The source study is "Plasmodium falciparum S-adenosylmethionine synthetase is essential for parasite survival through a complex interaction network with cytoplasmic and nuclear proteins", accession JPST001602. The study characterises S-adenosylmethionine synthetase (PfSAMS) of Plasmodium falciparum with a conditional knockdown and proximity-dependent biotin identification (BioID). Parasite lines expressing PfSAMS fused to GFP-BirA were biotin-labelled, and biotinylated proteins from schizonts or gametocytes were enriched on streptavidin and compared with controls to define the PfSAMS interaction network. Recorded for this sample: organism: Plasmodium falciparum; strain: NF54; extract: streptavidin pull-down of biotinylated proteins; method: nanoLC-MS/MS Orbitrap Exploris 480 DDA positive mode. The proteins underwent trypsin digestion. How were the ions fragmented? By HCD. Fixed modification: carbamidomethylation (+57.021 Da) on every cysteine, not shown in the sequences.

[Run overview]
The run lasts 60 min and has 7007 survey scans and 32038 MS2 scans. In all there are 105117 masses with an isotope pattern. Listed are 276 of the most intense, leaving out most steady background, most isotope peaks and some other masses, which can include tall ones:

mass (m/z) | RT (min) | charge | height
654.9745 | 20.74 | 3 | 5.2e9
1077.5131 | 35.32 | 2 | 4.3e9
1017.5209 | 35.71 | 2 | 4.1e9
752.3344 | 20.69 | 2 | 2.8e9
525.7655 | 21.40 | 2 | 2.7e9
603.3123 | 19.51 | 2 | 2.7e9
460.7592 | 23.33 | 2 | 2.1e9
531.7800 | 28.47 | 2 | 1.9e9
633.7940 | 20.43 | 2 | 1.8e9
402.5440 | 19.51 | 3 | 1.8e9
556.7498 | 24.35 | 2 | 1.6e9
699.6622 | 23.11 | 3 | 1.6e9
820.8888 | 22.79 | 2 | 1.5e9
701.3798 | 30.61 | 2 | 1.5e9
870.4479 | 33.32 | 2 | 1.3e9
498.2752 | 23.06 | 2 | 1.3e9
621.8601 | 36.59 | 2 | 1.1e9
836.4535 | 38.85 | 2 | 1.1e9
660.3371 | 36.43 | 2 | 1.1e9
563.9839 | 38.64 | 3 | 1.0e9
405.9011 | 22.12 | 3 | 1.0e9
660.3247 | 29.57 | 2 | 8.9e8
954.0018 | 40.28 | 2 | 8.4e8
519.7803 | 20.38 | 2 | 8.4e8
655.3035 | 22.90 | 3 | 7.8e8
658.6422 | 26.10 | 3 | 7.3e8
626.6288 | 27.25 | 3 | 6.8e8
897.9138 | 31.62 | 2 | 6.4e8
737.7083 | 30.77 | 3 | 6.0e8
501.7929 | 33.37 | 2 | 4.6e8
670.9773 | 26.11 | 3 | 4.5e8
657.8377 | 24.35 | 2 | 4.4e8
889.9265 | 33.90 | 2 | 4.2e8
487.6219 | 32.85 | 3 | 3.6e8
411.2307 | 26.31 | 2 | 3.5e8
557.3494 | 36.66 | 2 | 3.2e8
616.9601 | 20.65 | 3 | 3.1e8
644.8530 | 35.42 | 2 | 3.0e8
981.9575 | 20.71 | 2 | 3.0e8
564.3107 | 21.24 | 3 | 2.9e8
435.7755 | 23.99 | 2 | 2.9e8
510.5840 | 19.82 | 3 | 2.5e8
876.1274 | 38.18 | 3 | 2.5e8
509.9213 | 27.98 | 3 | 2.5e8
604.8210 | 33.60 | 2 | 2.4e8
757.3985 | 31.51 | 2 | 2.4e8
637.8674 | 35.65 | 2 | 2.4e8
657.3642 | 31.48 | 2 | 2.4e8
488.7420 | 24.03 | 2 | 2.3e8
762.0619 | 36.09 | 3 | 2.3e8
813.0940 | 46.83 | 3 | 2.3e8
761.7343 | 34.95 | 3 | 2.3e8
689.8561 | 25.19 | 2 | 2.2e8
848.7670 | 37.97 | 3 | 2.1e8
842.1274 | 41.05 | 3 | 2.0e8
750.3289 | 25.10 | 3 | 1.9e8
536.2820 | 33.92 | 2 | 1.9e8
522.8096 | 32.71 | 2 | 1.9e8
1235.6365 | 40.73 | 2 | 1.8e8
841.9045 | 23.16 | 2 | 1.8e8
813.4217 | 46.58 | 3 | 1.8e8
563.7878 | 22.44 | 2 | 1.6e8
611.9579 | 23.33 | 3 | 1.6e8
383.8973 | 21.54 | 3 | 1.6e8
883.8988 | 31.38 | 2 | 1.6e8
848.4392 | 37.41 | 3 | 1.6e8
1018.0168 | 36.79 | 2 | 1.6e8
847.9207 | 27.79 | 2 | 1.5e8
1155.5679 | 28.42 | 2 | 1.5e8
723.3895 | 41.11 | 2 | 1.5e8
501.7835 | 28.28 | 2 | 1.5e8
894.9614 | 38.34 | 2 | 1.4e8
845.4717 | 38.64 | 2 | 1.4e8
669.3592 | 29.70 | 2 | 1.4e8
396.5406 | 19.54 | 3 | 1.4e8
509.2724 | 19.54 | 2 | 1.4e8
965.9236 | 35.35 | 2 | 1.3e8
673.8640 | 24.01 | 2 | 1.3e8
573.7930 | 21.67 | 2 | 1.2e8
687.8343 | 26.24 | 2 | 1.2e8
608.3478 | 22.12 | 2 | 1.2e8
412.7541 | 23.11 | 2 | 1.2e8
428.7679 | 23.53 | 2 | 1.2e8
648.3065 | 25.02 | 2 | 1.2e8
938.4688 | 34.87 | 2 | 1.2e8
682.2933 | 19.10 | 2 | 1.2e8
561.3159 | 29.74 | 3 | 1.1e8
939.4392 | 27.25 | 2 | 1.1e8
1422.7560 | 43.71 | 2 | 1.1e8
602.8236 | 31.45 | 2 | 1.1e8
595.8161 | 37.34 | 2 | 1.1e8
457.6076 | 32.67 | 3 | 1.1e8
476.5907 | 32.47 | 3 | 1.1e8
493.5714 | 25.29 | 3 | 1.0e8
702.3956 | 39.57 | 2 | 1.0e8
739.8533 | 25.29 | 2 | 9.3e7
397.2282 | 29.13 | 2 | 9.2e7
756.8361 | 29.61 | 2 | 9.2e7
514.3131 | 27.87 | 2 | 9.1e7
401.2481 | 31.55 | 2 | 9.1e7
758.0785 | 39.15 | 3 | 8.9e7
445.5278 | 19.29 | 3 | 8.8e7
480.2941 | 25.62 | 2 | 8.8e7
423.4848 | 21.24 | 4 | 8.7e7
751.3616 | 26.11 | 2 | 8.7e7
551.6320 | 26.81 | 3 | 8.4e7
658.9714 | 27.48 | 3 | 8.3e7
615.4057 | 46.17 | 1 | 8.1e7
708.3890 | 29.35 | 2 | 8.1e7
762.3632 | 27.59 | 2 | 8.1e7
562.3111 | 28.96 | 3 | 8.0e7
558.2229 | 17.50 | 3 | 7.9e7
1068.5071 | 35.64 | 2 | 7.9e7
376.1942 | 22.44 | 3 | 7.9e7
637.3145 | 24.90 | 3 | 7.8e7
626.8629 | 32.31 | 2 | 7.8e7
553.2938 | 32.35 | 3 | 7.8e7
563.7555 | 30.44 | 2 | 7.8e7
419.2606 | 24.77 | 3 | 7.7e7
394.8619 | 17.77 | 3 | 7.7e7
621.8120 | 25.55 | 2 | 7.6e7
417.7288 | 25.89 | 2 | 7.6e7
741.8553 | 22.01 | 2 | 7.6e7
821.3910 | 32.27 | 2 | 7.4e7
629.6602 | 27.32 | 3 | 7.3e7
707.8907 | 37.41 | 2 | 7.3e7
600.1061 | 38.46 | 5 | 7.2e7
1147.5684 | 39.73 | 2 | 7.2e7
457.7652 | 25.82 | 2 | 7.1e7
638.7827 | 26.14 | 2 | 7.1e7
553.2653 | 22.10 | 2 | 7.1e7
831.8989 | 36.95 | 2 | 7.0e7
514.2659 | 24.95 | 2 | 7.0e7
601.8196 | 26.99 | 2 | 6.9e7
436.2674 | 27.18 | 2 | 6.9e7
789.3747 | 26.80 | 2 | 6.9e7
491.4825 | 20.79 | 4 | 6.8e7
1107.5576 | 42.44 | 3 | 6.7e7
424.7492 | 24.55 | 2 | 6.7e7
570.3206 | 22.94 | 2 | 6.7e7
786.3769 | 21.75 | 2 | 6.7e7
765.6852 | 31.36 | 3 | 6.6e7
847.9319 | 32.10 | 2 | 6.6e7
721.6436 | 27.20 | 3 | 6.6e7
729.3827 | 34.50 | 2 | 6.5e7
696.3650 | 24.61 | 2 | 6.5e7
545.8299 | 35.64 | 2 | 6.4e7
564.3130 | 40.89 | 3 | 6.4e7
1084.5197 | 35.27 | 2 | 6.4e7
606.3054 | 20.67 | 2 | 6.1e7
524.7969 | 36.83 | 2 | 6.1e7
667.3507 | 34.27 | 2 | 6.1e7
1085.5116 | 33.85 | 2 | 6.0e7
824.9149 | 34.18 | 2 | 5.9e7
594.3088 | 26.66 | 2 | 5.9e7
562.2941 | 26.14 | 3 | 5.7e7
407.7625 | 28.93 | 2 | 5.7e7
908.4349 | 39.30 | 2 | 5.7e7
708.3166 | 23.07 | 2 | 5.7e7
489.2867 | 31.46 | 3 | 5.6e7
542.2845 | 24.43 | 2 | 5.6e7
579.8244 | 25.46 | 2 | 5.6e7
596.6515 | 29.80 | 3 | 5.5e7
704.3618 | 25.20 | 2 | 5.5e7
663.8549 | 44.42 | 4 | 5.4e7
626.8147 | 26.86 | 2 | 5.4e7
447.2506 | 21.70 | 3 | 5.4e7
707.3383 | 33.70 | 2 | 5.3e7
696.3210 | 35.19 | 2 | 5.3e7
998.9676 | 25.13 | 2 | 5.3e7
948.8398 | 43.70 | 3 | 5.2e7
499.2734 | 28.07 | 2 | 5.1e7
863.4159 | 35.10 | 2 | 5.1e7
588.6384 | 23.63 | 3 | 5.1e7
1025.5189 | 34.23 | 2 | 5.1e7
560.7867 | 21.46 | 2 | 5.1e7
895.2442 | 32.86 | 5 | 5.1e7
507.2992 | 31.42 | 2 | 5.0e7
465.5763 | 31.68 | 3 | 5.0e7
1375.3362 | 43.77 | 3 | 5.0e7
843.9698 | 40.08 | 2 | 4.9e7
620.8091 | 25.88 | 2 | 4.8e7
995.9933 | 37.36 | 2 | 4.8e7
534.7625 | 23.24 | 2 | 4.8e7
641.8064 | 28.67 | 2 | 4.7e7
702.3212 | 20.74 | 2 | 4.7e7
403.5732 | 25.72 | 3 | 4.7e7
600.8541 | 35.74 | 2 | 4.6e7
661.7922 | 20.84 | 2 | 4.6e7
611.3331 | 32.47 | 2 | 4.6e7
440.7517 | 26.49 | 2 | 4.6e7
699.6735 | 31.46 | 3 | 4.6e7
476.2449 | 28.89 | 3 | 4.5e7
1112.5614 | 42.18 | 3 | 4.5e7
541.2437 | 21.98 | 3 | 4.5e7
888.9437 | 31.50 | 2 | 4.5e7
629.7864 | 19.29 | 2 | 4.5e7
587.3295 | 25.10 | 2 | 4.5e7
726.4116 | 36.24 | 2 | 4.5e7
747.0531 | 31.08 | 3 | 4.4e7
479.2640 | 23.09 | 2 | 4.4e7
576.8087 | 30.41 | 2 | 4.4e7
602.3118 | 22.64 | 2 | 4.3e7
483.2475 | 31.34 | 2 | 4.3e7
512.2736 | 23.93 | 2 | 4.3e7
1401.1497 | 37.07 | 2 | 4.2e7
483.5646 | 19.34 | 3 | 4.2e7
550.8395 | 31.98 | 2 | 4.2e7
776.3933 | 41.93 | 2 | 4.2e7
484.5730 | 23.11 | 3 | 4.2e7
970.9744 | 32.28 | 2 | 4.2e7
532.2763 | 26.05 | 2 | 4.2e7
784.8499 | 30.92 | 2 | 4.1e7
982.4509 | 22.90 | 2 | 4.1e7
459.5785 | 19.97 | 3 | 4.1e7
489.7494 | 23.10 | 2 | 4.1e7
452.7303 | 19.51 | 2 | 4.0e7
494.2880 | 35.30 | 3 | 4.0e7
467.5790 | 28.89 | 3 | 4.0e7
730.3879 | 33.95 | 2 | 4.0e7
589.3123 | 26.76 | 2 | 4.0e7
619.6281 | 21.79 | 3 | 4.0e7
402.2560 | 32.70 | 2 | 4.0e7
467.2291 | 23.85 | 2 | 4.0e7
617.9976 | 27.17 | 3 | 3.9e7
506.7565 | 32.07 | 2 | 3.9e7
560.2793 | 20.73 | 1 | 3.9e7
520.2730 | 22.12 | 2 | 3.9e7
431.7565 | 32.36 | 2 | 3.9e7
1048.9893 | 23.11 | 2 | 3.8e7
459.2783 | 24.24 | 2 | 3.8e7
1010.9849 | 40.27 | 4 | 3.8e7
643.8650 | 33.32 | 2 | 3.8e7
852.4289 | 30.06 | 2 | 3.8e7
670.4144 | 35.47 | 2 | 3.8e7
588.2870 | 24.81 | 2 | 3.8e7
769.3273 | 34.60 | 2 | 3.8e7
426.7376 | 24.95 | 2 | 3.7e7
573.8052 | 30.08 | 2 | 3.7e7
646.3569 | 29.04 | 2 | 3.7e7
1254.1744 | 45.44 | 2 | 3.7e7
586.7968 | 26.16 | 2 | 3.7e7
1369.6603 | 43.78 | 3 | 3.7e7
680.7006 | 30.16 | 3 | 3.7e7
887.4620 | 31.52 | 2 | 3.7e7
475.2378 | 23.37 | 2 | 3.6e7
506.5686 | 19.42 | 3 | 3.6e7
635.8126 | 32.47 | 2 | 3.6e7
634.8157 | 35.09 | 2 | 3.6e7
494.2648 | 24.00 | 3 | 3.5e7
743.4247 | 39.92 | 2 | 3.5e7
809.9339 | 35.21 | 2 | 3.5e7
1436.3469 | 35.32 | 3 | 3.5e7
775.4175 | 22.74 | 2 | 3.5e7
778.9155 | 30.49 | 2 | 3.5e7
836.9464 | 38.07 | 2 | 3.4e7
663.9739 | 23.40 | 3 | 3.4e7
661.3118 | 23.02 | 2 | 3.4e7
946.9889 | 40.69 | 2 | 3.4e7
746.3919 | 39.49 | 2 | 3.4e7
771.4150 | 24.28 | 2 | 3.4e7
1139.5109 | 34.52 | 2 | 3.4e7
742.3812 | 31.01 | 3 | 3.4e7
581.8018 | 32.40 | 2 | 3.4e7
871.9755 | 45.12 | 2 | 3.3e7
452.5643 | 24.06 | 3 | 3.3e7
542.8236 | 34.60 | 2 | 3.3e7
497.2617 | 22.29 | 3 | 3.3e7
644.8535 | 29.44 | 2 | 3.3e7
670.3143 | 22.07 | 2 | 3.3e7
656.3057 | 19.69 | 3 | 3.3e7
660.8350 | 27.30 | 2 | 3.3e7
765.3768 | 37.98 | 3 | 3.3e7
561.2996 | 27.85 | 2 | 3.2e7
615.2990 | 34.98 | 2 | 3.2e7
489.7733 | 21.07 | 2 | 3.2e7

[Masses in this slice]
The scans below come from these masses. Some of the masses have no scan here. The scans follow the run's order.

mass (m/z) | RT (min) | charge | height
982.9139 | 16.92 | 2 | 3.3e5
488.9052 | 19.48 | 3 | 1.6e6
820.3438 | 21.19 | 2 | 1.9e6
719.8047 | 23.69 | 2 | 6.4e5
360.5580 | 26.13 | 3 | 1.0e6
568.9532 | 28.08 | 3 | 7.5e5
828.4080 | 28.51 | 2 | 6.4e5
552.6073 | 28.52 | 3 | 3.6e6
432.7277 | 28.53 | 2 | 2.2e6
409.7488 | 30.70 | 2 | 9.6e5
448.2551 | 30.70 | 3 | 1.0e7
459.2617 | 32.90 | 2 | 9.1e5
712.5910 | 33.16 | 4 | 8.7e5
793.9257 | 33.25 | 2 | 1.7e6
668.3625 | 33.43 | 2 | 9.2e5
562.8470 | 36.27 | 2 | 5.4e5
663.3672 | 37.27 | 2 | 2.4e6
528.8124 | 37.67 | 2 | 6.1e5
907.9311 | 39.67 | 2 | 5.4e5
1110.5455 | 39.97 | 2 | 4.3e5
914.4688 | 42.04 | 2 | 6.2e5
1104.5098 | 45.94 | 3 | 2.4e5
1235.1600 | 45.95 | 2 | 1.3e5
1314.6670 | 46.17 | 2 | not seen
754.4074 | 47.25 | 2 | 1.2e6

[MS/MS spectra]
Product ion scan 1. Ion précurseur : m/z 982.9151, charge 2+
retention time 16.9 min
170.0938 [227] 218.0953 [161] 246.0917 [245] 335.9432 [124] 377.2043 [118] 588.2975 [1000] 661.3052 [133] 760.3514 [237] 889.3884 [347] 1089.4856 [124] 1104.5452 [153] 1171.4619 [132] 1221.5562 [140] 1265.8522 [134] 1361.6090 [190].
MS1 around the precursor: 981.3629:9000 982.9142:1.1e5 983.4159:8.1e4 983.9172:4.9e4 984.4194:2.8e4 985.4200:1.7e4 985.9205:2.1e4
Ion assignments: 377.2043 (y3 +TEK) | 588.2975 (y5 +PN) | 760.3514 (y7 +GD) | 889.3884 (y8 +E) | 1361.6090 (y13) | 246.0917 (b2 +NM) | 218.0953 (a2)
Call: NMNDENGSTIEGDPNTEK, 0.90

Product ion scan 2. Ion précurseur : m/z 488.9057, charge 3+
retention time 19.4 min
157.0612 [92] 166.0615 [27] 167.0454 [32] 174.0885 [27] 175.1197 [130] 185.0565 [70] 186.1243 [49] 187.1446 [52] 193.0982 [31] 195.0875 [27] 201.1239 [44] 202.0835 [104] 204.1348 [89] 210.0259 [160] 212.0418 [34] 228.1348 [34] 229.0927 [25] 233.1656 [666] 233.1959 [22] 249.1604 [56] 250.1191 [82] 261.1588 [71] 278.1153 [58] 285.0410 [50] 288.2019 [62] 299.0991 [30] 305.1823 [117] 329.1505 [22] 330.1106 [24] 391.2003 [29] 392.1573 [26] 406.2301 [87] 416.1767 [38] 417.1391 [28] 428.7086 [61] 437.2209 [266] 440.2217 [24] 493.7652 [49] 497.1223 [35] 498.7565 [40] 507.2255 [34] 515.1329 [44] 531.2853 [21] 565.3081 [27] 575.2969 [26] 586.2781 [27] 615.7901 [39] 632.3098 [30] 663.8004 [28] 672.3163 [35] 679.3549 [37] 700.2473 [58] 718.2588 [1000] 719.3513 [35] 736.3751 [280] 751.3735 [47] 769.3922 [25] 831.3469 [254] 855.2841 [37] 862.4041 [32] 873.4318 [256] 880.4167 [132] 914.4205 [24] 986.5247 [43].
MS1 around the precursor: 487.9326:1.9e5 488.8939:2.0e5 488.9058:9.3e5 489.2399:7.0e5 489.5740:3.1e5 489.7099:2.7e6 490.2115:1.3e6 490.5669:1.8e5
Ion assignments: 175.1197 (y1 +R) | 288.2019 (y2 +I) | 565.3081 (y4 +NY) | 679.3549 (y5 +N) | 736.3751 (y6 +G) | 873.4318 (y7 +H) | 437.2209 (y7 2+) | 986.5247 (y8 +I) | 493.7652 (y8 2+) | 575.2969 (y9 2+ +Y) | 632.3098 (y10 2+ +N) | 202.0835 (b2 +SN) | 719.3513 (y6-NH3) | 428.7086 (y7-NH3 2+) | 185.0565 (b2-NH3) | 299.0991 (b3-NH3) | 174.0885 (a2) | 391.2003 (int. NYI) | 392.1573 (int. NNY)
Call: SNNYIHGNNYIR, 0.99

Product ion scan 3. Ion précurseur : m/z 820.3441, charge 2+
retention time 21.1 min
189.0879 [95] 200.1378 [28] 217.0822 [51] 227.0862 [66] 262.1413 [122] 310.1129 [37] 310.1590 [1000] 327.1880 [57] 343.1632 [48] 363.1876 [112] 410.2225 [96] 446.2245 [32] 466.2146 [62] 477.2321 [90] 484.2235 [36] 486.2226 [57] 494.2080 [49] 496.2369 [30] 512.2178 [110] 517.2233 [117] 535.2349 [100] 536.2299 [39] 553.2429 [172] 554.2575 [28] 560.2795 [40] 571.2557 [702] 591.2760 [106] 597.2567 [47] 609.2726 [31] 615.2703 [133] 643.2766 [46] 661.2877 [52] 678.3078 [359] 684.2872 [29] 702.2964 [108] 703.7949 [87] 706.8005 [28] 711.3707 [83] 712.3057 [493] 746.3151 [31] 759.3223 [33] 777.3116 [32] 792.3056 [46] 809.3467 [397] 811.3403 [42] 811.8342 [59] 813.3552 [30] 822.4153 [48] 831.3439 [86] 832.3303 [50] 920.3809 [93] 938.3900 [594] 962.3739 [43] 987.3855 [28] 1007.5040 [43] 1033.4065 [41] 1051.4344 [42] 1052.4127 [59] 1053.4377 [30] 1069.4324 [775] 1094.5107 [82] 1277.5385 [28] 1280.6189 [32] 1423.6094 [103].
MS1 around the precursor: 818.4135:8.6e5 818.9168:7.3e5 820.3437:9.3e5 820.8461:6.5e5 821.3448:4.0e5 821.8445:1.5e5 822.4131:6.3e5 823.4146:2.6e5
Ion assignments: 262.1413 (y2 +DK) | 363.1876 (y3 +T) | 477.2321 (y4 +N) | 591.2760 (y5 +N) | 678.3078 (y6 +S) | 809.3467 (y7 +M) | 938.3900 (y8 +E) | 1069.4324 (y9 +M) | 1423.6094 (y10 +K(bio)) | 712.3057 (y10 2+) | 217.0822 (b2 +SE) | 571.2557 (b3 +K(bio)) | 702.2964 (b4 +M) | 831.3439 (b5 +E) | 962.3739 (b6 +M) | 920.3809 (y8-H2O) | 1052.4127 (y9-NH3) | 703.7949 (y10-NH3 2+) | 553.2429 (b3-H2O) | 684.2872 (b4-H2O) | 189.0879 (a2) | 811.3403 (precursor-H2O 2+) | 811.8342 (precursor-NH3 2+) | 466.2146 (int. EK(bio)-H2O) | 484.2235 (int. EK(bio)) | 486.2226 (int. K(bio)M)
Call: SEK(bio)MEMSNNTDK, 0.90

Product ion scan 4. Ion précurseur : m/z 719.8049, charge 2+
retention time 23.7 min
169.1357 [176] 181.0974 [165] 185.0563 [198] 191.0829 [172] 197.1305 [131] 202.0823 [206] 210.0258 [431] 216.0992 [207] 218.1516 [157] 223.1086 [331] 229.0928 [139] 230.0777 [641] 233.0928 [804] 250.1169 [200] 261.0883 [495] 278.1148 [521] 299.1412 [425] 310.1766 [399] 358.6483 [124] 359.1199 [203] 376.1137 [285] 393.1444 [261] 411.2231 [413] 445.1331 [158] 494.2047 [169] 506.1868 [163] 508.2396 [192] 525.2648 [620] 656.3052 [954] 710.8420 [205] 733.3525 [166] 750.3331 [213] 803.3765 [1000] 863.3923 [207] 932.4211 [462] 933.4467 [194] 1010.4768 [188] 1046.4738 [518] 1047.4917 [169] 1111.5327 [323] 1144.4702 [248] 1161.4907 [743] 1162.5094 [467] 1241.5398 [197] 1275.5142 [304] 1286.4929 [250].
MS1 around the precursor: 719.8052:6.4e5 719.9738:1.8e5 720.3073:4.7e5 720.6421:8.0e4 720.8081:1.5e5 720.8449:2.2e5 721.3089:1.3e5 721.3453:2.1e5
Ion assignments: 310.1766 (y2 +YK) | 411.2231 (y3 +T) | 525.2648 (y4 +N) | 656.3052 (y5 +M) | 803.3765 (y6 +F) | 932.4211 (y7 +E) | 1046.4738 (y8 +N) | 1161.4907 (y9 +D) | 1275.5142 (y10 +N) | 278.1148 (b2 +YN) | 393.1444 (b3 +D) | 508.2396 (y4-NH3) | 1144.4702 (y9-NH3) | 261.0883 (b2-NH3) | 376.1137 (b3-NH3) | 250.1169 (a2) | 202.0823 (int. ND-CO) | 216.0992 (int. NT) | 230.0777 (int. ND) | 359.1199 (int. DNE) | 494.2047 (int. FMNT) | 506.1868 (int. DNEF)
Call: YNDNEFMNTYK, 0.99

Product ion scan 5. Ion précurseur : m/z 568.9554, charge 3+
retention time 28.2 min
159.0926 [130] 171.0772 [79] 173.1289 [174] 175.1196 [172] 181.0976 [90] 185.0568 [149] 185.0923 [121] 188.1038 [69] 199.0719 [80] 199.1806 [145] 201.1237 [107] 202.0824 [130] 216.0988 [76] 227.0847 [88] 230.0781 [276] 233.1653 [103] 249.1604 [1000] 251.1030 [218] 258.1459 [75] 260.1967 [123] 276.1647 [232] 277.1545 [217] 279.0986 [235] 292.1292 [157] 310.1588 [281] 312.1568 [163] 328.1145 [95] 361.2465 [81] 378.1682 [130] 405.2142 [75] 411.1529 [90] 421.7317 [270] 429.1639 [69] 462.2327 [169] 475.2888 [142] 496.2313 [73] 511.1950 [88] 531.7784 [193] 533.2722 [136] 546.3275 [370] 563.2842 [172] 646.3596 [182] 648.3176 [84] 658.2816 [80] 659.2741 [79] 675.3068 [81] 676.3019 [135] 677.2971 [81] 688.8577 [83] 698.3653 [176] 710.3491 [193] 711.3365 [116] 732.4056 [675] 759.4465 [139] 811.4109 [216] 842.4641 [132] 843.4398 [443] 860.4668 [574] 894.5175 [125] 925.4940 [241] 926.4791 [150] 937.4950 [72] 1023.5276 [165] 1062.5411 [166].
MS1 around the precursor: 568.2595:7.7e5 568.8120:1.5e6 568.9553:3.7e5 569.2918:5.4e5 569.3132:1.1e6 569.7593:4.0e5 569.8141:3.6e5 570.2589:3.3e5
Ion assignments: 175.1196 (y1 +R) | 698.3653 (y5) | 925.4940 (y7 +NI) | 1062.5411 (y8 +H) | 531.7784 (y8 2+) | 688.8577 (y11 2+ +NSI) | 230.0781 (b2 +DN) | 202.0824 (a2) | 563.2842 (precursor-NH3 3+)
Call: DNVNSIHNINFVYR, 0.90
Probable co-eluting peptide: LYQWANTLK/2 at m/z 568.81, with 260.1967 (y2) | 277.1545 (b2) | 361.2465 (y3) | 405.2142 (b3) | 475.2888 (y4) | 546.3275 (y5) | 732.4056 (y6) | 860.4668 (y7) | 1023.5276 (y8)

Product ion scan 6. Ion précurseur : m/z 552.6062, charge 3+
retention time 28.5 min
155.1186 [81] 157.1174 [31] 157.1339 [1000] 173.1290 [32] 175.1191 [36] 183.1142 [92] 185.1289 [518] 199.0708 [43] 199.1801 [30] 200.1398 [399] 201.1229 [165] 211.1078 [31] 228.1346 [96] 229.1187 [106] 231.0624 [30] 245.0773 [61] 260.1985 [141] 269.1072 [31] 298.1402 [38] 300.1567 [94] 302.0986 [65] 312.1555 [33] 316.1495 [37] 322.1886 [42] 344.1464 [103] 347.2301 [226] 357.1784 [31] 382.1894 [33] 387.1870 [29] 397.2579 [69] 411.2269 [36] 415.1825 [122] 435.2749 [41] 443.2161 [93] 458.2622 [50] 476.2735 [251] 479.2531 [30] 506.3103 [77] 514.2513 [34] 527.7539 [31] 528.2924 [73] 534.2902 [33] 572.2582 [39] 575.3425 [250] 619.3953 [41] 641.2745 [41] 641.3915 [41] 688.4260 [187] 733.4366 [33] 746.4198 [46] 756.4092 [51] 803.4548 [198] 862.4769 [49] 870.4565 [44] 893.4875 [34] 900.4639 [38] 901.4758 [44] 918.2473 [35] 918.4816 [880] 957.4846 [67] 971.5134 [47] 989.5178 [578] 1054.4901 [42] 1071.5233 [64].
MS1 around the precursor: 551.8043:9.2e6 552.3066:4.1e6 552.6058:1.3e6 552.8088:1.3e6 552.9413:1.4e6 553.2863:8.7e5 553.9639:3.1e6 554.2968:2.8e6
Ion assignments: 260.1985 (y2 +IK) | 397.2579 (y3 +H) | 528.2924 (y4 +M) | 641.3915 (y5 +I) | 756.4092 (y6 +D) | 870.4565 (y7 +N) | 957.4846 (y8 +S) | 479.2531 (y8 2+) | 1071.5233 (y9 +N) | 228.1346 (b2 +NI) | 357.1784 (b3 +E) | 1054.4901 (y9-NH3) | 527.7539 (y9-NH3 2+) | 211.1078 (b2-NH3) | 200.1398 (a2)
Call: NIEDINSNDIMHIK, 0.99

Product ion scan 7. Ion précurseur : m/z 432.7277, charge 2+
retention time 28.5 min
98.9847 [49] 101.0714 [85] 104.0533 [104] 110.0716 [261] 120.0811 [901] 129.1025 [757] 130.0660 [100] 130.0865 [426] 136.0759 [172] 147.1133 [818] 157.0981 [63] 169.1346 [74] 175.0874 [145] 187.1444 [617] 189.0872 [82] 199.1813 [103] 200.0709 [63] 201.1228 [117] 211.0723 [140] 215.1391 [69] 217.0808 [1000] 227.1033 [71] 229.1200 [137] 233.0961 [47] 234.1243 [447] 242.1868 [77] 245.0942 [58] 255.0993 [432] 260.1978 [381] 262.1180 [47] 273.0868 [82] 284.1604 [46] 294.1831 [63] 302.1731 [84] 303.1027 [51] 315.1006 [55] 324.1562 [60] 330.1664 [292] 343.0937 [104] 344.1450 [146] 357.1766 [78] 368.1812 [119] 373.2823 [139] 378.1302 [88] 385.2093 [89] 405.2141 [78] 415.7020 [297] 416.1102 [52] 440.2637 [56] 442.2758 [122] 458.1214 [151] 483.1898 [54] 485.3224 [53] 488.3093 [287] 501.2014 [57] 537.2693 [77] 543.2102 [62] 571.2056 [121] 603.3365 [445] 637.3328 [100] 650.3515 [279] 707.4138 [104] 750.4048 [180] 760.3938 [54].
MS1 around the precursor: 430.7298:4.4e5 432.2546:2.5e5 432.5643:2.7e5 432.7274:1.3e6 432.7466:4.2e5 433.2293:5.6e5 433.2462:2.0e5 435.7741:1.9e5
Ion assignments: 147.1133 (y1 +K) | 260.1978 (y2 +L) | 373.2823 (y3 +I) | 488.3093 (y4 +D) | 603.3365 (y5 +D) | 302.1731 (y5 2+) | 750.4048 (y6 +F) | 262.1180 (b2 +NF) | 129.1025 (y1-H2O) | 130.0865 (y1-NH3) | 242.1868 (y2-H2O) | 245.0942 (b2-NH3) | 234.1243 (a2) | 344.1450 (int. DDI) | 378.1302 (int. FDD) | 120.0811 (F immonium)
Call: NFDDILK, 0.50 or NFDDLLK, 0.50
The I/L forms fit the peaks equally well.

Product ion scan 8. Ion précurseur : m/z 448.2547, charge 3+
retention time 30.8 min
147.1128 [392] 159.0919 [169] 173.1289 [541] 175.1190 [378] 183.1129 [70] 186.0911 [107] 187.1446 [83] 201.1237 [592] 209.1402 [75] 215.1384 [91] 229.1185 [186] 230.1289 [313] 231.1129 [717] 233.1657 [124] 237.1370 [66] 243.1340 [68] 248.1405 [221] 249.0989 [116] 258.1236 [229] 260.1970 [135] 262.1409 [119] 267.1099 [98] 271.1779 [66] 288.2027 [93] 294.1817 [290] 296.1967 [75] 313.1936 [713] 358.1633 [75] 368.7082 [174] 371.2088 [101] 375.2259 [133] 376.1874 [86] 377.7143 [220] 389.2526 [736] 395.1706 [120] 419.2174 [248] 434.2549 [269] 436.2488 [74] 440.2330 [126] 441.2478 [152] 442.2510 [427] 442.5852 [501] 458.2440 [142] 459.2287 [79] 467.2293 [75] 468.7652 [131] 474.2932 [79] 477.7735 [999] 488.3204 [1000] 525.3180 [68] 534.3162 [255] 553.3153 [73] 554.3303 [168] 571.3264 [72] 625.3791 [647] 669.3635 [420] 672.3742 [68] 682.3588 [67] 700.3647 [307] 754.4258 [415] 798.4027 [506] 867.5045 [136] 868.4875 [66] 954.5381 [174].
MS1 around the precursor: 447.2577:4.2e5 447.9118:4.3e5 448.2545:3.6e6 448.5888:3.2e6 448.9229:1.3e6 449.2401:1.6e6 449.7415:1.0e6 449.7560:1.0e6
Ion assignments: 175.1190 (y1 +R) | 288.2027 (y2 +I) | 389.2526 (y3 +T) | 488.3204 (y4 +V) | 625.3791 (y5 +H) | 313.1936 (y5 2+) | 754.4258 (y6 +E) | 377.7143 (y6 2+) | 867.5045 (y7 +L) | 434.2549 (y7 2+) | 954.5381 (y8 +S) | 477.7735 (y8 2+) | 534.3162 (y9 2+ +L) | 271.1779 (y2-NH3) | 368.7082 (y6-H2O 2+) | 468.7652 (y8-H2O 2+) | 258.1236 (b2-H2O) | 371.2088 (b3-H2O) | 458.2440 (b4-H2O) | 459.2287 (b4-NH3) | 571.3264 (b5-H2O) | 700.3647 (b6-H2O) | 419.2174 (b7-H2O 2+) | 248.1405 (a2) | 442.2510 (precursor-H2O 3+) | 173.1289 (int. LS-CO) | 183.1129 (int. LS-H2O) | 187.1446 (int. TI-CO) | 201.1237 (int. LS) | 209.1402 (int. HV-CO) | 215.1384 (int. TI) | 237.1370 (int. HV) | 243.1340 (int. LE) | 249.0989 (int. EH-H2O) | 267.1099 (int. EH) | 467.2293 (int. SLEH) | 442.5852 (precursor-H2O 3+ isotope)
Call: QFLSLEHVTIR, 0.99

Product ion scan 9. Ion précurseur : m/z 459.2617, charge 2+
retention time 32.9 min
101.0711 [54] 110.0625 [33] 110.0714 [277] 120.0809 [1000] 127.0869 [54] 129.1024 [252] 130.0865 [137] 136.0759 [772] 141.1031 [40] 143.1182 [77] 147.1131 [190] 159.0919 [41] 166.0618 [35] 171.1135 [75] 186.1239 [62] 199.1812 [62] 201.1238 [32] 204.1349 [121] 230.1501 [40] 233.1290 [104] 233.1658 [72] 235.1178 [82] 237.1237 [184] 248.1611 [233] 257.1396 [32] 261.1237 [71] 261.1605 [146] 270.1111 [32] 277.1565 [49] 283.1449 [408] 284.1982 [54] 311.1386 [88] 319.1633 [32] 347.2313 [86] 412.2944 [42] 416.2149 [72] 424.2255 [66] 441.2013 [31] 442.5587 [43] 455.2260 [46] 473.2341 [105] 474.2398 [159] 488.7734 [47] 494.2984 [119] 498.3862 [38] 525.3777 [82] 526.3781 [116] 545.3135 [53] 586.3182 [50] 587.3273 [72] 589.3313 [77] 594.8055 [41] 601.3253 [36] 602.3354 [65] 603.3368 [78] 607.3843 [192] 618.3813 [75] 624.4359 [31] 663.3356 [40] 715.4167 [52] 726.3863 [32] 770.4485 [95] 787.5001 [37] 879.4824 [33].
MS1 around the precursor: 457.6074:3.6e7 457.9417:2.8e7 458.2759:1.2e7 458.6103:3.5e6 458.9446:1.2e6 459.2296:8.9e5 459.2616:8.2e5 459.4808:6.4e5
Ion assignments: 147.1131 (y1 +K) | 248.1611 (y2 +T) | 347.2313 (y3 +V) | 494.2984 (y4 +F) | 607.3843 (y5 +I) | 770.4485 (y6 +Y) | 311.1386 (b2 +FY) | 424.2255 (b3 +I) | 129.1024 (y1-H2O) | 130.0865 (y1-NH3) | 230.1501 (y2-H2O) | 283.1449 (a2) | 201.1238 (int. VT) | 233.1658 (int. IF-CO) | 261.1605 (int. IF) | 277.1565 (int. YI) | 120.0809 (F immonium) | 136.0759 (Y immonium)
Call: FYIFVTK, 0.99

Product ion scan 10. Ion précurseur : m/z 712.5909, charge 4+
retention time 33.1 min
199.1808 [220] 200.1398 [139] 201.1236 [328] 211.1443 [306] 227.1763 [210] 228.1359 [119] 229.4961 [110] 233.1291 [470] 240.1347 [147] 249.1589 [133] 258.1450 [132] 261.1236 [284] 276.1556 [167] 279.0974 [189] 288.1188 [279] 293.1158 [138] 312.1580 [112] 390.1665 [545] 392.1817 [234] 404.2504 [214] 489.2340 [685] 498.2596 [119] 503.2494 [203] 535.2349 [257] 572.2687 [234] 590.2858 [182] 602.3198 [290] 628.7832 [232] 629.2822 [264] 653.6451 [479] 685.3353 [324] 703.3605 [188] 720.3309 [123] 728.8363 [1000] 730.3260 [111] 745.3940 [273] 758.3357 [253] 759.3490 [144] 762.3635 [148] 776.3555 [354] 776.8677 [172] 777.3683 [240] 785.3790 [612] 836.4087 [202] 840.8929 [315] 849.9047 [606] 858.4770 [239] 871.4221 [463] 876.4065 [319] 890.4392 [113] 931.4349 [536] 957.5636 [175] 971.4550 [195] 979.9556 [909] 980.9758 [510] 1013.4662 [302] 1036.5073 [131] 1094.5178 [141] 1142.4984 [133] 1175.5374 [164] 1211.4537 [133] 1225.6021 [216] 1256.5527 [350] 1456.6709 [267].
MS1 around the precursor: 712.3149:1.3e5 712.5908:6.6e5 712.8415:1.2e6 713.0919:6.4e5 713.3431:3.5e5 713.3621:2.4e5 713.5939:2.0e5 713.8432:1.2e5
Ion assignments: 276.1556 (y2 +EK) | 404.2504 (y3 +K) | 762.3635 (y6 +END) | 876.4065 (y7 +N) | 1013.4662 (y8 +H) | 1142.4984 (y9 +E) | 1256.5527 (y10 +N) | 628.7832 (y10 2+) | 1456.6709 (y12 +SI) | 728.8363 (y12 2+) | 785.3790 (y13 2+ +I) | 849.9047 (y14 2+ +E) | 931.4349 (y15 2+ +Y) | 979.9556 (y16 2+ +P) | 653.6451 (y16 3+) | 1036.5073 (y17 2+ +L) | 1175.5374 (y19 2+ +YD) | 288.1188 (b3 +ADT) | 498.2596 (b5 +PI) | 776.3555 (b7 +YD) | 258.1450 (y2-H2O) | 720.3309 (y12-NH3 2+) | 776.8677 (y13-NH3 2+) | 840.8929 (y14-H2O 2+) | 971.4550 (y16-NH3 2+) | 758.3357 (b7-H2O) | 871.4221 (b8-H2O) | 200.1398 (int. IN-CO) | 201.1236 (int. IS) | 211.1443 (int. PI) | 228.1359 (int. IN) | 233.1291 (int. PY-CO) | 261.1236 (int. PY) | 279.0974 (int. YD) | 293.1158 (int. YE) | 390.1665 (int. PYE) | 392.1817 (int. IYD) | 489.2340 (int. PIYD) | 503.2494 (int. LPYE) | 590.2858 (int. PYEIS) | 602.3198 (int. PIYDL) | 629.2822 (y10 2+ isotope) | 777.3683 (y13-NH3 2+ isotope)
Call: ADTPIYDLPYEISINEHNENDKEK, 0.99

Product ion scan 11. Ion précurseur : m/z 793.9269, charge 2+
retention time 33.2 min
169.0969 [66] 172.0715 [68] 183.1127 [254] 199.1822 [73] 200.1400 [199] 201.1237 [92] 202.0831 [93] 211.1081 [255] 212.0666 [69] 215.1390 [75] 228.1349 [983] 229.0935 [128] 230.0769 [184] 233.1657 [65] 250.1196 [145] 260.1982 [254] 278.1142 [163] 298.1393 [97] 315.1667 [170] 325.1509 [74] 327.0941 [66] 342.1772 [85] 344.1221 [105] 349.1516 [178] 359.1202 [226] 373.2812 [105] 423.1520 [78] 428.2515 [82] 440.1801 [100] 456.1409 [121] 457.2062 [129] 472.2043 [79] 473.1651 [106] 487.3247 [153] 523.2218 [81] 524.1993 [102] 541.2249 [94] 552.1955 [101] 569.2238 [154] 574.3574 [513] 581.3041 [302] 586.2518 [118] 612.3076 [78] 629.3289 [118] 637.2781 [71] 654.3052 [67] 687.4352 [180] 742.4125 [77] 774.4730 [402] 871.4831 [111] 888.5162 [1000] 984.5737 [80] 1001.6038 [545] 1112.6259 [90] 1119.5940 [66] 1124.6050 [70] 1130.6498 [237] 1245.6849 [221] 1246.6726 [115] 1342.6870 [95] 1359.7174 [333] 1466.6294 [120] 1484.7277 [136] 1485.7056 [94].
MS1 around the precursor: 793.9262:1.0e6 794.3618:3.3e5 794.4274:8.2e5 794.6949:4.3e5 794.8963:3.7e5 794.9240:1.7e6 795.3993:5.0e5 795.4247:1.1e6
Ion assignments: 260.1982 (y2 +IK) | 373.2812 (y3 +I) | 487.3247 (y4 +N) | 574.3574 (y5 +S) | 687.4352 (y6 +I) | 774.4730 (y7 +S) | 888.5162 (y8 +N) | 1001.6038 (y9 +I) | 1130.6498 (y10 +E) | 1245.6849 (y11 +D) | 1359.7174 (y12 +N) | 228.1349 (b2 +LN) | 342.1772 (b3 +N) | 457.2062 (b4 +D) | 586.2518 (b5 +E) | 871.4831 (y8-NH3) | 984.5737 (y9-NH3) | 1112.6259 (y10-H2O) | 1342.6870 (y12-NH3) | 211.1081 (b2-NH3) | 325.1509 (b3-NH3) | 440.1801 (b4-NH3) | 569.2238 (b5-NH3) | 200.1400 (a2) | 183.1127 (int. SI-H2O) | 201.1237 (int. SI) | 202.0831 (int. NS) | 229.0935 (int. NN) | 230.0769 (int. ND) | 315.1667 (int. INS) | 344.1221 (int. NND) | 359.1202 (int. NDE) | 428.2515 (int. INSI) | 472.2043 (int. NDEI) | 473.1651 (int. NNDE)
Call: LNNDEINSISNIIK, 0.99

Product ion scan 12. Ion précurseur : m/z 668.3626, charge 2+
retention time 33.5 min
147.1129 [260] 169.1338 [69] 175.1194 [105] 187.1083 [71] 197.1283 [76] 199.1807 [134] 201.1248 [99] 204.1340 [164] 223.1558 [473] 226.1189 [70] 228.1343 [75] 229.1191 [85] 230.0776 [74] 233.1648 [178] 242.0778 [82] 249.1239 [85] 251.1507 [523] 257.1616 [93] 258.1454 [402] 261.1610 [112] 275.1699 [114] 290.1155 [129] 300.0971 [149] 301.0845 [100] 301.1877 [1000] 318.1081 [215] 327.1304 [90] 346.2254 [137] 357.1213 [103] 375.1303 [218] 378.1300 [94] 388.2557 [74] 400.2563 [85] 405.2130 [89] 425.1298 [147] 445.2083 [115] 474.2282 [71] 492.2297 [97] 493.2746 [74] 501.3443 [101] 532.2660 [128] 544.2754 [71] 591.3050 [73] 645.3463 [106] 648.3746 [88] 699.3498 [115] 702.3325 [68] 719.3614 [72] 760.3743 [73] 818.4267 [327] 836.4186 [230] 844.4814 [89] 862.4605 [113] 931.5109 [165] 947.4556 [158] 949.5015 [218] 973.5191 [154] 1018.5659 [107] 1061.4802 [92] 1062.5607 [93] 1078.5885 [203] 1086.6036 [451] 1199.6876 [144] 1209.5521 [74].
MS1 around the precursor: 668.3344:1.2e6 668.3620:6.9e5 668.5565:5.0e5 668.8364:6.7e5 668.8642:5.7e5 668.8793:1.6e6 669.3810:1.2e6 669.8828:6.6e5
Ion assignments: 147.1129 (y1 +K) | 492.2297 (y4 +TED) | 591.3050 (y5 +V) | 719.3614 (y6 +Q) | 818.4267 (y7 +V) | 931.5109 (y8 +I) | 1078.5885 (y9 +F) | 258.1454 (b3 +SGI) | 405.2130 (b4 +F) | 702.3325 (y6-NH3)
Call: SGIFIVQVTEDK, 0.99

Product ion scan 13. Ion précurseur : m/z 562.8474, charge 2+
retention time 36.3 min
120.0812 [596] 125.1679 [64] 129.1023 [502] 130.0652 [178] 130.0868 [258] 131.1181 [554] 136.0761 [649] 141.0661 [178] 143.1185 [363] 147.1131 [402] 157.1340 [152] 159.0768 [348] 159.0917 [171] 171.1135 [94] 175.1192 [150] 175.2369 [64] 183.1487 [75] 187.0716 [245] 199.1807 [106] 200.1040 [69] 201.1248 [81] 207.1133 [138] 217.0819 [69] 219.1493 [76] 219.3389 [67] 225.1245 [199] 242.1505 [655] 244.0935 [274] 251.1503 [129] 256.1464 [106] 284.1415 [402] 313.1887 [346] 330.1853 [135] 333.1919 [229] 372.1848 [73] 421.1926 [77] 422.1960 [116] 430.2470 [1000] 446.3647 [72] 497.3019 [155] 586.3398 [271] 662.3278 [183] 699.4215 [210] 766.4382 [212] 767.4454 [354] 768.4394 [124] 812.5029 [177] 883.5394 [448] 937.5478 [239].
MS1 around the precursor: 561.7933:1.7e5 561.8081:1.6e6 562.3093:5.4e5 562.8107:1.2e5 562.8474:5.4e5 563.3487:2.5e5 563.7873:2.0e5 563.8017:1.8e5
Ion assignments: 147.1131 (y1 +K) | 333.1919 (y2 +W) | 430.2470 (y3 +P) | 586.3398 (y5 +GV) | 699.4215 (y6 +L) | 812.5029 (y7 +I) | 883.5394 (y8 +A) | 242.1505 (b2 +LQ) | 313.1887 (b3 +A) | 129.1023 (y1-H2O) | 130.0868 (y1-NH3) | 225.1245 (b2-NH3) | 159.0917 (W immonium)
Call: LQAILGVPWK, 0.99

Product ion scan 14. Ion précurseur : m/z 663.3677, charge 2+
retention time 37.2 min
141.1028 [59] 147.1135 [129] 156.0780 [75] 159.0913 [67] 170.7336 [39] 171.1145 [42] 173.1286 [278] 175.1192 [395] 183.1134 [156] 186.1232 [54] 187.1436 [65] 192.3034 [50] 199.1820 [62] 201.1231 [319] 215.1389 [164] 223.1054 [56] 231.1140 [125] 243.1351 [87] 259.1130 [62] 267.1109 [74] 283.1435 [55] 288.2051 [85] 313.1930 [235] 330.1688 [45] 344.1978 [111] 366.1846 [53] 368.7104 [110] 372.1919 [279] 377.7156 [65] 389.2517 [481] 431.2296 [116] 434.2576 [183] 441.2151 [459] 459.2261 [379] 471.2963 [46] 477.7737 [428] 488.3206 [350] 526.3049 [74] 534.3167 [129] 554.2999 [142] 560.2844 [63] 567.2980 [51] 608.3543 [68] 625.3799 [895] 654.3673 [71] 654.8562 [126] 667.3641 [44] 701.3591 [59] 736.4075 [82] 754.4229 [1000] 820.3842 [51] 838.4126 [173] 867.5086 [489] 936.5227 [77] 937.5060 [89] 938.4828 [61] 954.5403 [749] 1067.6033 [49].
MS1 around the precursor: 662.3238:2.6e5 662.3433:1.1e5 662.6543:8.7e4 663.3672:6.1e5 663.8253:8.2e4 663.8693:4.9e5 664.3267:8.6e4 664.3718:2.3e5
Relative to scan 8, this peptide measures about 17.02 Da lighter. Recurring here: scan 8's y5 2+, y6, y6 2+, y7, y7 2+, y8, y8 2+ and y9 2+.
Ion assignments: 175.1192 (y1 +R) | 288.2051 (y2 +I) | 389.2517 (y3 +T) | 488.3206 (y4 +V) | 625.3799 (y5 +H) | 313.1930 (y5 2+) | 754.4229 (y6 +E) | 377.7156 (y6 2+) | 867.5086 (y7 +L) | 434.2576 (y7 2+) | 954.5403 (y8 +S) | 477.7737 (y8 2+) | 534.3167 (y9 2+ +L) | 372.1919 (b3 +(pyro)-QFL) | 459.2261 (b4 +S) | 701.3591 (b6 +LE) | 838.4126 (b7 +H) | 471.2963 (y4-NH3) | 608.3543 (y5-NH3) | 736.4075 (y6-H2O) | 368.7104 (y6-H2O 2+) | 936.5227 (y8-H2O) | 937.5060 (y8-NH3) | 441.2151 (b4-H2O) | 554.2999 (b5-H2O) | 231.1140 (a2) | 344.1978 (a3) | 431.2296 (a4) | 654.3673 (precursor-H2O 2+) | 654.8562 (precursor-NH3 2+) | 173.1286 (int. LS-CO) | 183.1134 (int. LS-H2O) | 187.1436 (int. TI-CO) | 201.1231 (int. LS) | 215.1389 (int. TI) | 243.1351 (int. LE) | 267.1109 (int. EH) | 330.1688 (int. SLE)
Call: (pyro)-QFLSLEHVTIR, 0.99

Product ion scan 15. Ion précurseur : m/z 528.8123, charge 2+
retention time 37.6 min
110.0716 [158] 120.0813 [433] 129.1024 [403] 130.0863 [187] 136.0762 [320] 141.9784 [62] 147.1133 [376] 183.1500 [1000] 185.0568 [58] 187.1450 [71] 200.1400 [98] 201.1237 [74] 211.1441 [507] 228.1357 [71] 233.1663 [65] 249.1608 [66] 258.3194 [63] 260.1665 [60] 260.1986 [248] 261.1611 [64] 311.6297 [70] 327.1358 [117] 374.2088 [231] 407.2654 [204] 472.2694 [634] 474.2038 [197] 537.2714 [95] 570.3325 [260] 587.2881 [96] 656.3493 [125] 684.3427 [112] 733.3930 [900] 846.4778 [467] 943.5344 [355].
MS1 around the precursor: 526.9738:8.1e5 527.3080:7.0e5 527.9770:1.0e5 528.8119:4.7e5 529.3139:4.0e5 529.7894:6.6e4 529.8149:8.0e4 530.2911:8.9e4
Ion assignments: 147.1133 (y1 +K) | 260.1986 (y2 +L) | 407.2654 (y3 +F) | 570.3325 (y4 +Y) | 733.3930 (y5 +Y) | 846.4778 (y6 +I) | 943.5344 (y7 +P) | 472.2694 (y7 2+) | 211.1441 (b2 +IP) | 129.1024 (y1-H2O) | 130.0863 (y1-NH3) | 183.1500 (a2) | 233.1663 (int. FL-CO) | 261.1611 (int. FL) | 327.1358 (int. YY) | 374.2088 (int. PIY) | 474.2038 (int. YYF) | 537.2714 (int. PIYY) | 587.2881 (int. IYYF) | 684.3427 (int. PIYYF) | 120.0813 (F immonium) | 136.0762 (Y immonium)
Call: IPIYYFLK, 0.99

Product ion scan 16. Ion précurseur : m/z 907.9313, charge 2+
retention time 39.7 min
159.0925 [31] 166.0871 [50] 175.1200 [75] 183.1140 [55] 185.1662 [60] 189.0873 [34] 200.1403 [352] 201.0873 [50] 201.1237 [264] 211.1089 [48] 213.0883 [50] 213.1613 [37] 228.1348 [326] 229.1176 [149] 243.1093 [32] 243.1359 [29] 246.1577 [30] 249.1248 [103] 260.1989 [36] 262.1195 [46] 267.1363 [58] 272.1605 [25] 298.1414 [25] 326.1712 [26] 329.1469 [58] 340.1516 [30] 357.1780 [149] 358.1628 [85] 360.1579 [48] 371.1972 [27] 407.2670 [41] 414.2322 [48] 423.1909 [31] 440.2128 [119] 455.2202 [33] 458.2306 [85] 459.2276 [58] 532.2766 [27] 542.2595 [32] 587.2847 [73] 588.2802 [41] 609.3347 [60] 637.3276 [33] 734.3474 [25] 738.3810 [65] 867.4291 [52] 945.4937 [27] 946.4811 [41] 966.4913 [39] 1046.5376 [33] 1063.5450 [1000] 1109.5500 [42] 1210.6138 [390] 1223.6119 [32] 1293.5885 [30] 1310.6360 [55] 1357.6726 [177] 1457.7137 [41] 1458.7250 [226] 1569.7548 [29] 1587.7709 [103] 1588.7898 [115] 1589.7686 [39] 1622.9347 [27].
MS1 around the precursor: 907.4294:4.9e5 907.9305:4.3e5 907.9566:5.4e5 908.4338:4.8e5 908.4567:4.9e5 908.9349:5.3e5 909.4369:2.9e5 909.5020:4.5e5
Ion assignments: 260.1989 (y2 +IK) | 407.2670 (y3 +F) | 945.4937 (y7) | 229.1176 (b2 +DL) | 358.1628 (b3 +E) | 211.1089 (b2-H2O) | 340.1516 (b3-H2O) | 201.1237 (a2)
Call: DLEFSNYNYNFFIK via the M+1 peak, 0.35 or DLEFSNYN(deam)YNFFIK, 0.10 or DLEFSNYNYN(deam)FFIK, 0.05
Either deamidation, or the instrument picked a heavier isotope.

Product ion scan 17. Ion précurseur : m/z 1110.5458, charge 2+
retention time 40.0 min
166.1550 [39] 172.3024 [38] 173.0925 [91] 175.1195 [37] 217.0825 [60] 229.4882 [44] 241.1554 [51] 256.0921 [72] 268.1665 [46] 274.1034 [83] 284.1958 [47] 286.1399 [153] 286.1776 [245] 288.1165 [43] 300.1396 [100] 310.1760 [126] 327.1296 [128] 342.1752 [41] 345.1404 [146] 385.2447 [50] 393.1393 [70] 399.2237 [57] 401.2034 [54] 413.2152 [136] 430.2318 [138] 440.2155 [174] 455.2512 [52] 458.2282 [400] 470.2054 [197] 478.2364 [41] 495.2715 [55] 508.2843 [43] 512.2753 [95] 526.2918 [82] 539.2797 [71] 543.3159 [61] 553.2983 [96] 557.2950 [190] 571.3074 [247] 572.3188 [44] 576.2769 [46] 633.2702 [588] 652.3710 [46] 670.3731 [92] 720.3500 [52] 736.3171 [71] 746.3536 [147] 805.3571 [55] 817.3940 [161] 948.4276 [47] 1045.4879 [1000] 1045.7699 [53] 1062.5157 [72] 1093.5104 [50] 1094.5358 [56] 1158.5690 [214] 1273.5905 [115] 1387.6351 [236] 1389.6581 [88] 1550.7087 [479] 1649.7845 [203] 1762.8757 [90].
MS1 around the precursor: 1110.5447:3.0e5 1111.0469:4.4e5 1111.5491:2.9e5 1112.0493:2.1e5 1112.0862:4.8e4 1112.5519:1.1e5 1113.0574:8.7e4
Ion assignments: 310.1760 (y2 +YK) | 470.2054 (y3 +C) | 633.2702 (y4 +Y) | 746.3536 (y5 +I) | 817.3940 (y6 +A) | 948.4276 (y7 +M) | 1045.4879 (y8 +P) | 1158.5690 (y9 +I) | 1273.5905 (y10 +D) | 1387.6351 (y11 +N) | 1550.7087 (y12 +Y) | 1649.7845 (y13 +V) | 1762.8757 (y14 +L) | 286.1399 (b3 +LGD) | 458.2282 (b5 +TA) | 571.3074 (b6 +L) | 670.3731 (b7 +V) | 1062.5157 (b10 +YND) | 440.2155 (b5-H2O) | 553.2983 (b6-H2O) | 652.3710 (b7-H2O) | 430.2318 (a5) | 543.3159 (a6) | 173.0925 (int. TA) | 217.0825 (int. DT) | 256.0921 (int. GDT-H2O) | 268.1665 (int. TAL-H2O) | 274.1034 (int. GDT) | 284.1958 (int. ALV) | 286.1776 (int. TAL) | 288.1165 (int. DTA) | 300.1396 (int. PMA) | 345.1404 (int. GDTA) | 385.2447 (int. TALV) | 393.1393 (int. YND) | 401.2034 (int. DTAL) | 736.3171 (int. PMAIYC)
Call: LGDTALVYNDIPMAIYCYK, 0.99

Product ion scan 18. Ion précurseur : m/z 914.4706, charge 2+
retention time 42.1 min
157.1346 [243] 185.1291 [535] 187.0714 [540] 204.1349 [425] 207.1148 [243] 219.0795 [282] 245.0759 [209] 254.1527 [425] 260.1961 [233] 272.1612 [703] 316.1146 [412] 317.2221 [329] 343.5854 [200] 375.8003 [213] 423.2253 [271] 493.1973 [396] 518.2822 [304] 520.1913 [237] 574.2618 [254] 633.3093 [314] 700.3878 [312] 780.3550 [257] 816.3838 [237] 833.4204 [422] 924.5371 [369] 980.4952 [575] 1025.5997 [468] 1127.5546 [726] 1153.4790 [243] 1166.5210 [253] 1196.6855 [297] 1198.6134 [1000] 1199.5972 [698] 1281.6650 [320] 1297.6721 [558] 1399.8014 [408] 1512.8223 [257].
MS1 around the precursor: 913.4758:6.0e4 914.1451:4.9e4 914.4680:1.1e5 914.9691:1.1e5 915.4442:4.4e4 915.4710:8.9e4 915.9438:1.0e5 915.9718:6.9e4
Ion assignments: 260.1961 (y2 +IK) | 518.2822 (y4 +EE) | 633.3093 (y5 +D) | 833.4204 (y7 +SL) | 980.4952 (y8 +F) | 1127.5546 (y9 +F) | 1198.6134 (y10 +A) | 1297.6721 (y11 +V) | 185.1291 (b2 +LA) | 272.1612 (b3 +S) | 254.1527 (b3-H2O) | 157.1346 (a2) | 219.0795 (int. SM) | 245.0759 (int. DE)
Call: LASMQVAFFSLDEEIK, 0.99

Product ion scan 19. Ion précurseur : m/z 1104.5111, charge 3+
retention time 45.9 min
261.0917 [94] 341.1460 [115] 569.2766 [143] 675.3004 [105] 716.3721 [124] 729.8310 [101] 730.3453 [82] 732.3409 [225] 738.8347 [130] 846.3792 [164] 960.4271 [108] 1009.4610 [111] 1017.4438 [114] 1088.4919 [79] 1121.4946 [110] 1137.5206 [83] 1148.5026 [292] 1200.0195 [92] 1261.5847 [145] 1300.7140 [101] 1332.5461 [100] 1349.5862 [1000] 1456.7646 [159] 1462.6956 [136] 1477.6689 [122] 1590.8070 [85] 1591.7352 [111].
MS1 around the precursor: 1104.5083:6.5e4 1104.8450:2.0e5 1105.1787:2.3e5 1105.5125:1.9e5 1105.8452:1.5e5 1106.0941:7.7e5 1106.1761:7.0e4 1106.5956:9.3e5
Ion assignments: 569.2766 (y5) | 732.3409 (y6 +Y) | 846.3792 (y7 +N) | 1009.4610 (y8 +Y) | 1137.5206 (y9 +Q) | 1349.5862 (y11 +PD) | 675.3004 (y11 2+) | 1462.6956 (y12 +L) | 1591.7352 (y13 +E) | 716.3721 (b6) | 960.4271 (b8 +DE) | 1017.4438 (b9 +G) | 1148.5026 (b10 +M) | 1261.5847 (b11 +L) | 738.8347 (b13 2+ +QS) | 1332.5461 (y11-NH3) | 341.1460 (b3-H2O) | 729.8310 (b13-H2O 2+) | 261.0917 (int. ME)
Call: KDDIMLDEGMLQSLMELPDQYNYGMYAK, 0.99

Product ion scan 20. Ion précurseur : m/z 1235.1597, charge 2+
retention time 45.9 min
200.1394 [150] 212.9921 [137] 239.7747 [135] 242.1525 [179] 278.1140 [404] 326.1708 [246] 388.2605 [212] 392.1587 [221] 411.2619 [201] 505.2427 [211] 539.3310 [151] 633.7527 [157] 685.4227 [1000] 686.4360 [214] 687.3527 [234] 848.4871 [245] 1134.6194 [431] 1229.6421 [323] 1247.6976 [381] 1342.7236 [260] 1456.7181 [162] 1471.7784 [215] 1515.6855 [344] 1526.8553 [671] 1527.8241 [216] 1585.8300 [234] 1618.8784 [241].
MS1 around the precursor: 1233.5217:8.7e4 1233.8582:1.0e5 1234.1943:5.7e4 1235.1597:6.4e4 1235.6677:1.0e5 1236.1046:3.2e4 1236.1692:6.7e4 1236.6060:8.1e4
Ion assignments: 388.2605 (y3 +LQK) | 685.4227 (y6 +PSI) | 848.4871 (y7 +Y) | 1134.6194 (y10 +GTQ) | 1247.6976 (y11 +L) | 278.1140 (b2 +YN) | 392.1587 (b3 +N) | 505.2427 (b4 +I) | 242.1525 (int. QI) | 411.2619 (int. PSIL)
Call: YNNIFSIEQILGTQYPSILQK, 0.90

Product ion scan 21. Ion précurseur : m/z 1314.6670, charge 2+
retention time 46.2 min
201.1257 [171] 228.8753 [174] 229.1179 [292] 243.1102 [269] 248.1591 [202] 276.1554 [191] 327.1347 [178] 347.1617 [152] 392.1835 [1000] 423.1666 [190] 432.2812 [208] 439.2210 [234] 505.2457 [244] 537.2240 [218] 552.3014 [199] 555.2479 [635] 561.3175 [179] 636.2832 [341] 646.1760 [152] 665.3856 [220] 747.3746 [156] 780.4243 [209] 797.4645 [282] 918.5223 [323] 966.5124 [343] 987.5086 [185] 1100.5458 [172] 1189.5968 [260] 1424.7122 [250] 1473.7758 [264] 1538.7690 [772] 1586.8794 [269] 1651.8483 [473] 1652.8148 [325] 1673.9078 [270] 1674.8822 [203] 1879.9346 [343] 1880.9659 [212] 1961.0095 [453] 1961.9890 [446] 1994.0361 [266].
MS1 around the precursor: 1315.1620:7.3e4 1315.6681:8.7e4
Ion assignments: 276.1554 (y2 +EK) | 439.2210 (y3 +Y) | 552.3014 (y4 +L) | 665.3856 (y5 +I) | 780.4243 (y6 +D) | 966.5124 (y8 +SV) | 1424.7122 (y12) | 1538.7690 (y13 +N) | 1651.8483 (y14 +I) | 1879.9346 (y16 +DI) | 423.1666 (b3 +MYQ) | 636.2832 (b5 +NV)
Call: MYQNVLDIINN(deam)LTESVDILYEK, 0.90

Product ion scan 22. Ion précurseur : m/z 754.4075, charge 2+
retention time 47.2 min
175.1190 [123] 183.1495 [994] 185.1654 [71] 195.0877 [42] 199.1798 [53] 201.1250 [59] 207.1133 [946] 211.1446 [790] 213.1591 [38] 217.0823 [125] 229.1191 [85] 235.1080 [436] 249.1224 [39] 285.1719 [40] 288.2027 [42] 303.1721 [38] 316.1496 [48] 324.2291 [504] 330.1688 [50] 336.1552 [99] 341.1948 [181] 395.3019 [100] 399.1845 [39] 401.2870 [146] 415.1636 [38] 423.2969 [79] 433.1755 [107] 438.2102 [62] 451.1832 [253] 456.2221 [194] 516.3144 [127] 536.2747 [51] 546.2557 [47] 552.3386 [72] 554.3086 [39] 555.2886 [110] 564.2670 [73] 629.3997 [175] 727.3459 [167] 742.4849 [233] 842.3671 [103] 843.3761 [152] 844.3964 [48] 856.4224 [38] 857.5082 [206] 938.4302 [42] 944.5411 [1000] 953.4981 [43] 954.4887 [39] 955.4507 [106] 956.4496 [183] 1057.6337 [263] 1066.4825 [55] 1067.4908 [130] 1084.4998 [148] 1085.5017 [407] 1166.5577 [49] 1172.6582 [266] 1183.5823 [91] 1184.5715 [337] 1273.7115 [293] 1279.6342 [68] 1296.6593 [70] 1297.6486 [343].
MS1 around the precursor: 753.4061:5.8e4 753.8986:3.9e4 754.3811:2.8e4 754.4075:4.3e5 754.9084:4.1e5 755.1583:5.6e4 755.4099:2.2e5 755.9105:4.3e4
Ion assignments: 175.1190 (y1 +R) | 288.2027 (y2 +L) | 401.2870 (y3 +I) | 516.3144 (y4 +D) | 629.3997 (y5 +I) | 742.4849 (y6 +L) | 857.5082 (y7 +D) | 944.5411 (y8 +S) | 1057.6337 (y9 +I) | 1172.6582 (y10 +D) | 1273.7115 (y11 +T) | 235.1080 (b2 +SF) | 336.1552 (b3 +T) | 451.1832 (b4 +D) | 564.2670 (b5 +I) | 433.1755 (b4-H2O) | 546.2557 (b5-H2O) | 207.1133 (a2) | 536.2747 (a5) | 201.1250 (int. IS) | 217.0823 (int. TD) | 229.1191 (int. DI) | 249.1224 (int. FT) | 316.1496 (int. DIS) | 330.1688 (int. TDI)
Call: SFTDISDLIDILR, 0.99

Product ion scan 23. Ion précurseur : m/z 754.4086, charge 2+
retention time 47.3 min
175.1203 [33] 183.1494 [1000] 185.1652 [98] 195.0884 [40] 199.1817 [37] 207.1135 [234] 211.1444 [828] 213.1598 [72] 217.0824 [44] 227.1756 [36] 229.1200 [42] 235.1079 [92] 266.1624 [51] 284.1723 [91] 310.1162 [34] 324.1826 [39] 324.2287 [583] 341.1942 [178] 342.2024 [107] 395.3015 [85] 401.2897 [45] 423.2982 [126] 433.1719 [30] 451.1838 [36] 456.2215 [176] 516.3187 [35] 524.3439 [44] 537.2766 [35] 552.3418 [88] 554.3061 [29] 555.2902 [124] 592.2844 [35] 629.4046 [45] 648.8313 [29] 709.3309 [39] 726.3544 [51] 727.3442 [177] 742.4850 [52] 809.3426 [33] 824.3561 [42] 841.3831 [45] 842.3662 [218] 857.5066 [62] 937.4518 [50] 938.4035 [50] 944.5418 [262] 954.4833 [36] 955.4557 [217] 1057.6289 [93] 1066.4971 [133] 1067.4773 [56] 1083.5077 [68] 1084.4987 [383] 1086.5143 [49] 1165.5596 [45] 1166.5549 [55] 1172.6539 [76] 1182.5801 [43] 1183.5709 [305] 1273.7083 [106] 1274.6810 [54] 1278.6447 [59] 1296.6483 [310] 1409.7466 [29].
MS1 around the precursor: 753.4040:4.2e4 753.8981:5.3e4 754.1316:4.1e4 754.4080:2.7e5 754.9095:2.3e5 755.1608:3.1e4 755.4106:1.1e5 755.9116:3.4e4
The same precursor as scan 22 and at about the same time. Recurring here: scan 22's y4, y5, y6, y7, y8, y9, y10 and y11.
Ion assignments: 175.1203 (y1 +R) | 401.2897 (y3 +IL) | 516.3187 (y4 +D) | 629.4046 (y5 +I) | 742.4850 (y6 +L) | 857.5066 (y7 +D) | 944.5418 (y8 +S) | 1057.6289 (y9 +I) | 1172.6539 (y10 +D) | 1273.7083 (y11 +T) | 235.1079 (b2 +SF) | 451.1838 (b4 +TD) | 433.1719 (b4-H2O) | 207.1135 (a2)
Call: SFTDISDLIDILR, 0.99

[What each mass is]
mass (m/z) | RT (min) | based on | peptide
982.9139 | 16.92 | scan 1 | NMNDENGSTIEGDPNTEK
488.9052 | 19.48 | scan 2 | SNNYIHGNNYIR
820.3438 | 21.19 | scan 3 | SEK(bio)MEMSNNTDK
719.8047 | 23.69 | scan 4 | YNDNEFMNTYK
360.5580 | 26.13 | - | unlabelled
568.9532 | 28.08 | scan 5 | DNVNSIHNINFVYR
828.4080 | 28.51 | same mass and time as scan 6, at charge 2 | NIEDINSNDIMHIK
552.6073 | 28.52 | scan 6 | NIEDINSNDIMHIK
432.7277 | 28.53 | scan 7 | NFDDILK (I or L uncertain)
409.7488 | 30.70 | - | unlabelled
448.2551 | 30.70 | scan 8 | QFLSLEHVTIR
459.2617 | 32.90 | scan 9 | FYIFVTK
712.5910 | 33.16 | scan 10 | ADTPIYDLPYEISINEHNENDKEK
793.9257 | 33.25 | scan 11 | LNNDEINSISNIIK
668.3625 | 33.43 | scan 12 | SGIFIVQVTEDK
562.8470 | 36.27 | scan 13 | LQAILGVPWK
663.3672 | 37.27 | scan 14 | (pyro)-QFLSLEHVTIR
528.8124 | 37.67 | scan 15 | IPIYYFLK
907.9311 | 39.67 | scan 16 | DLEFSNYNYNFFIK via the M+1 peak (only a guess)
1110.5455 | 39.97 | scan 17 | LGDTALVYNDIPMAIYCYK
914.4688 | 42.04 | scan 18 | LASMQVAFFSLDEEIK
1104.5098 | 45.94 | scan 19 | KDDIMLDEGMLQSLMELPDQYNYGMYAK
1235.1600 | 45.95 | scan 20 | YNNIFSIEQILGTQYPSILQK
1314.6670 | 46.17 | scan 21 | MYQNVLDIINN(deam)LTESVDILYEK
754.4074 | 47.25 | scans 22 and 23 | SFTDISDLIDILR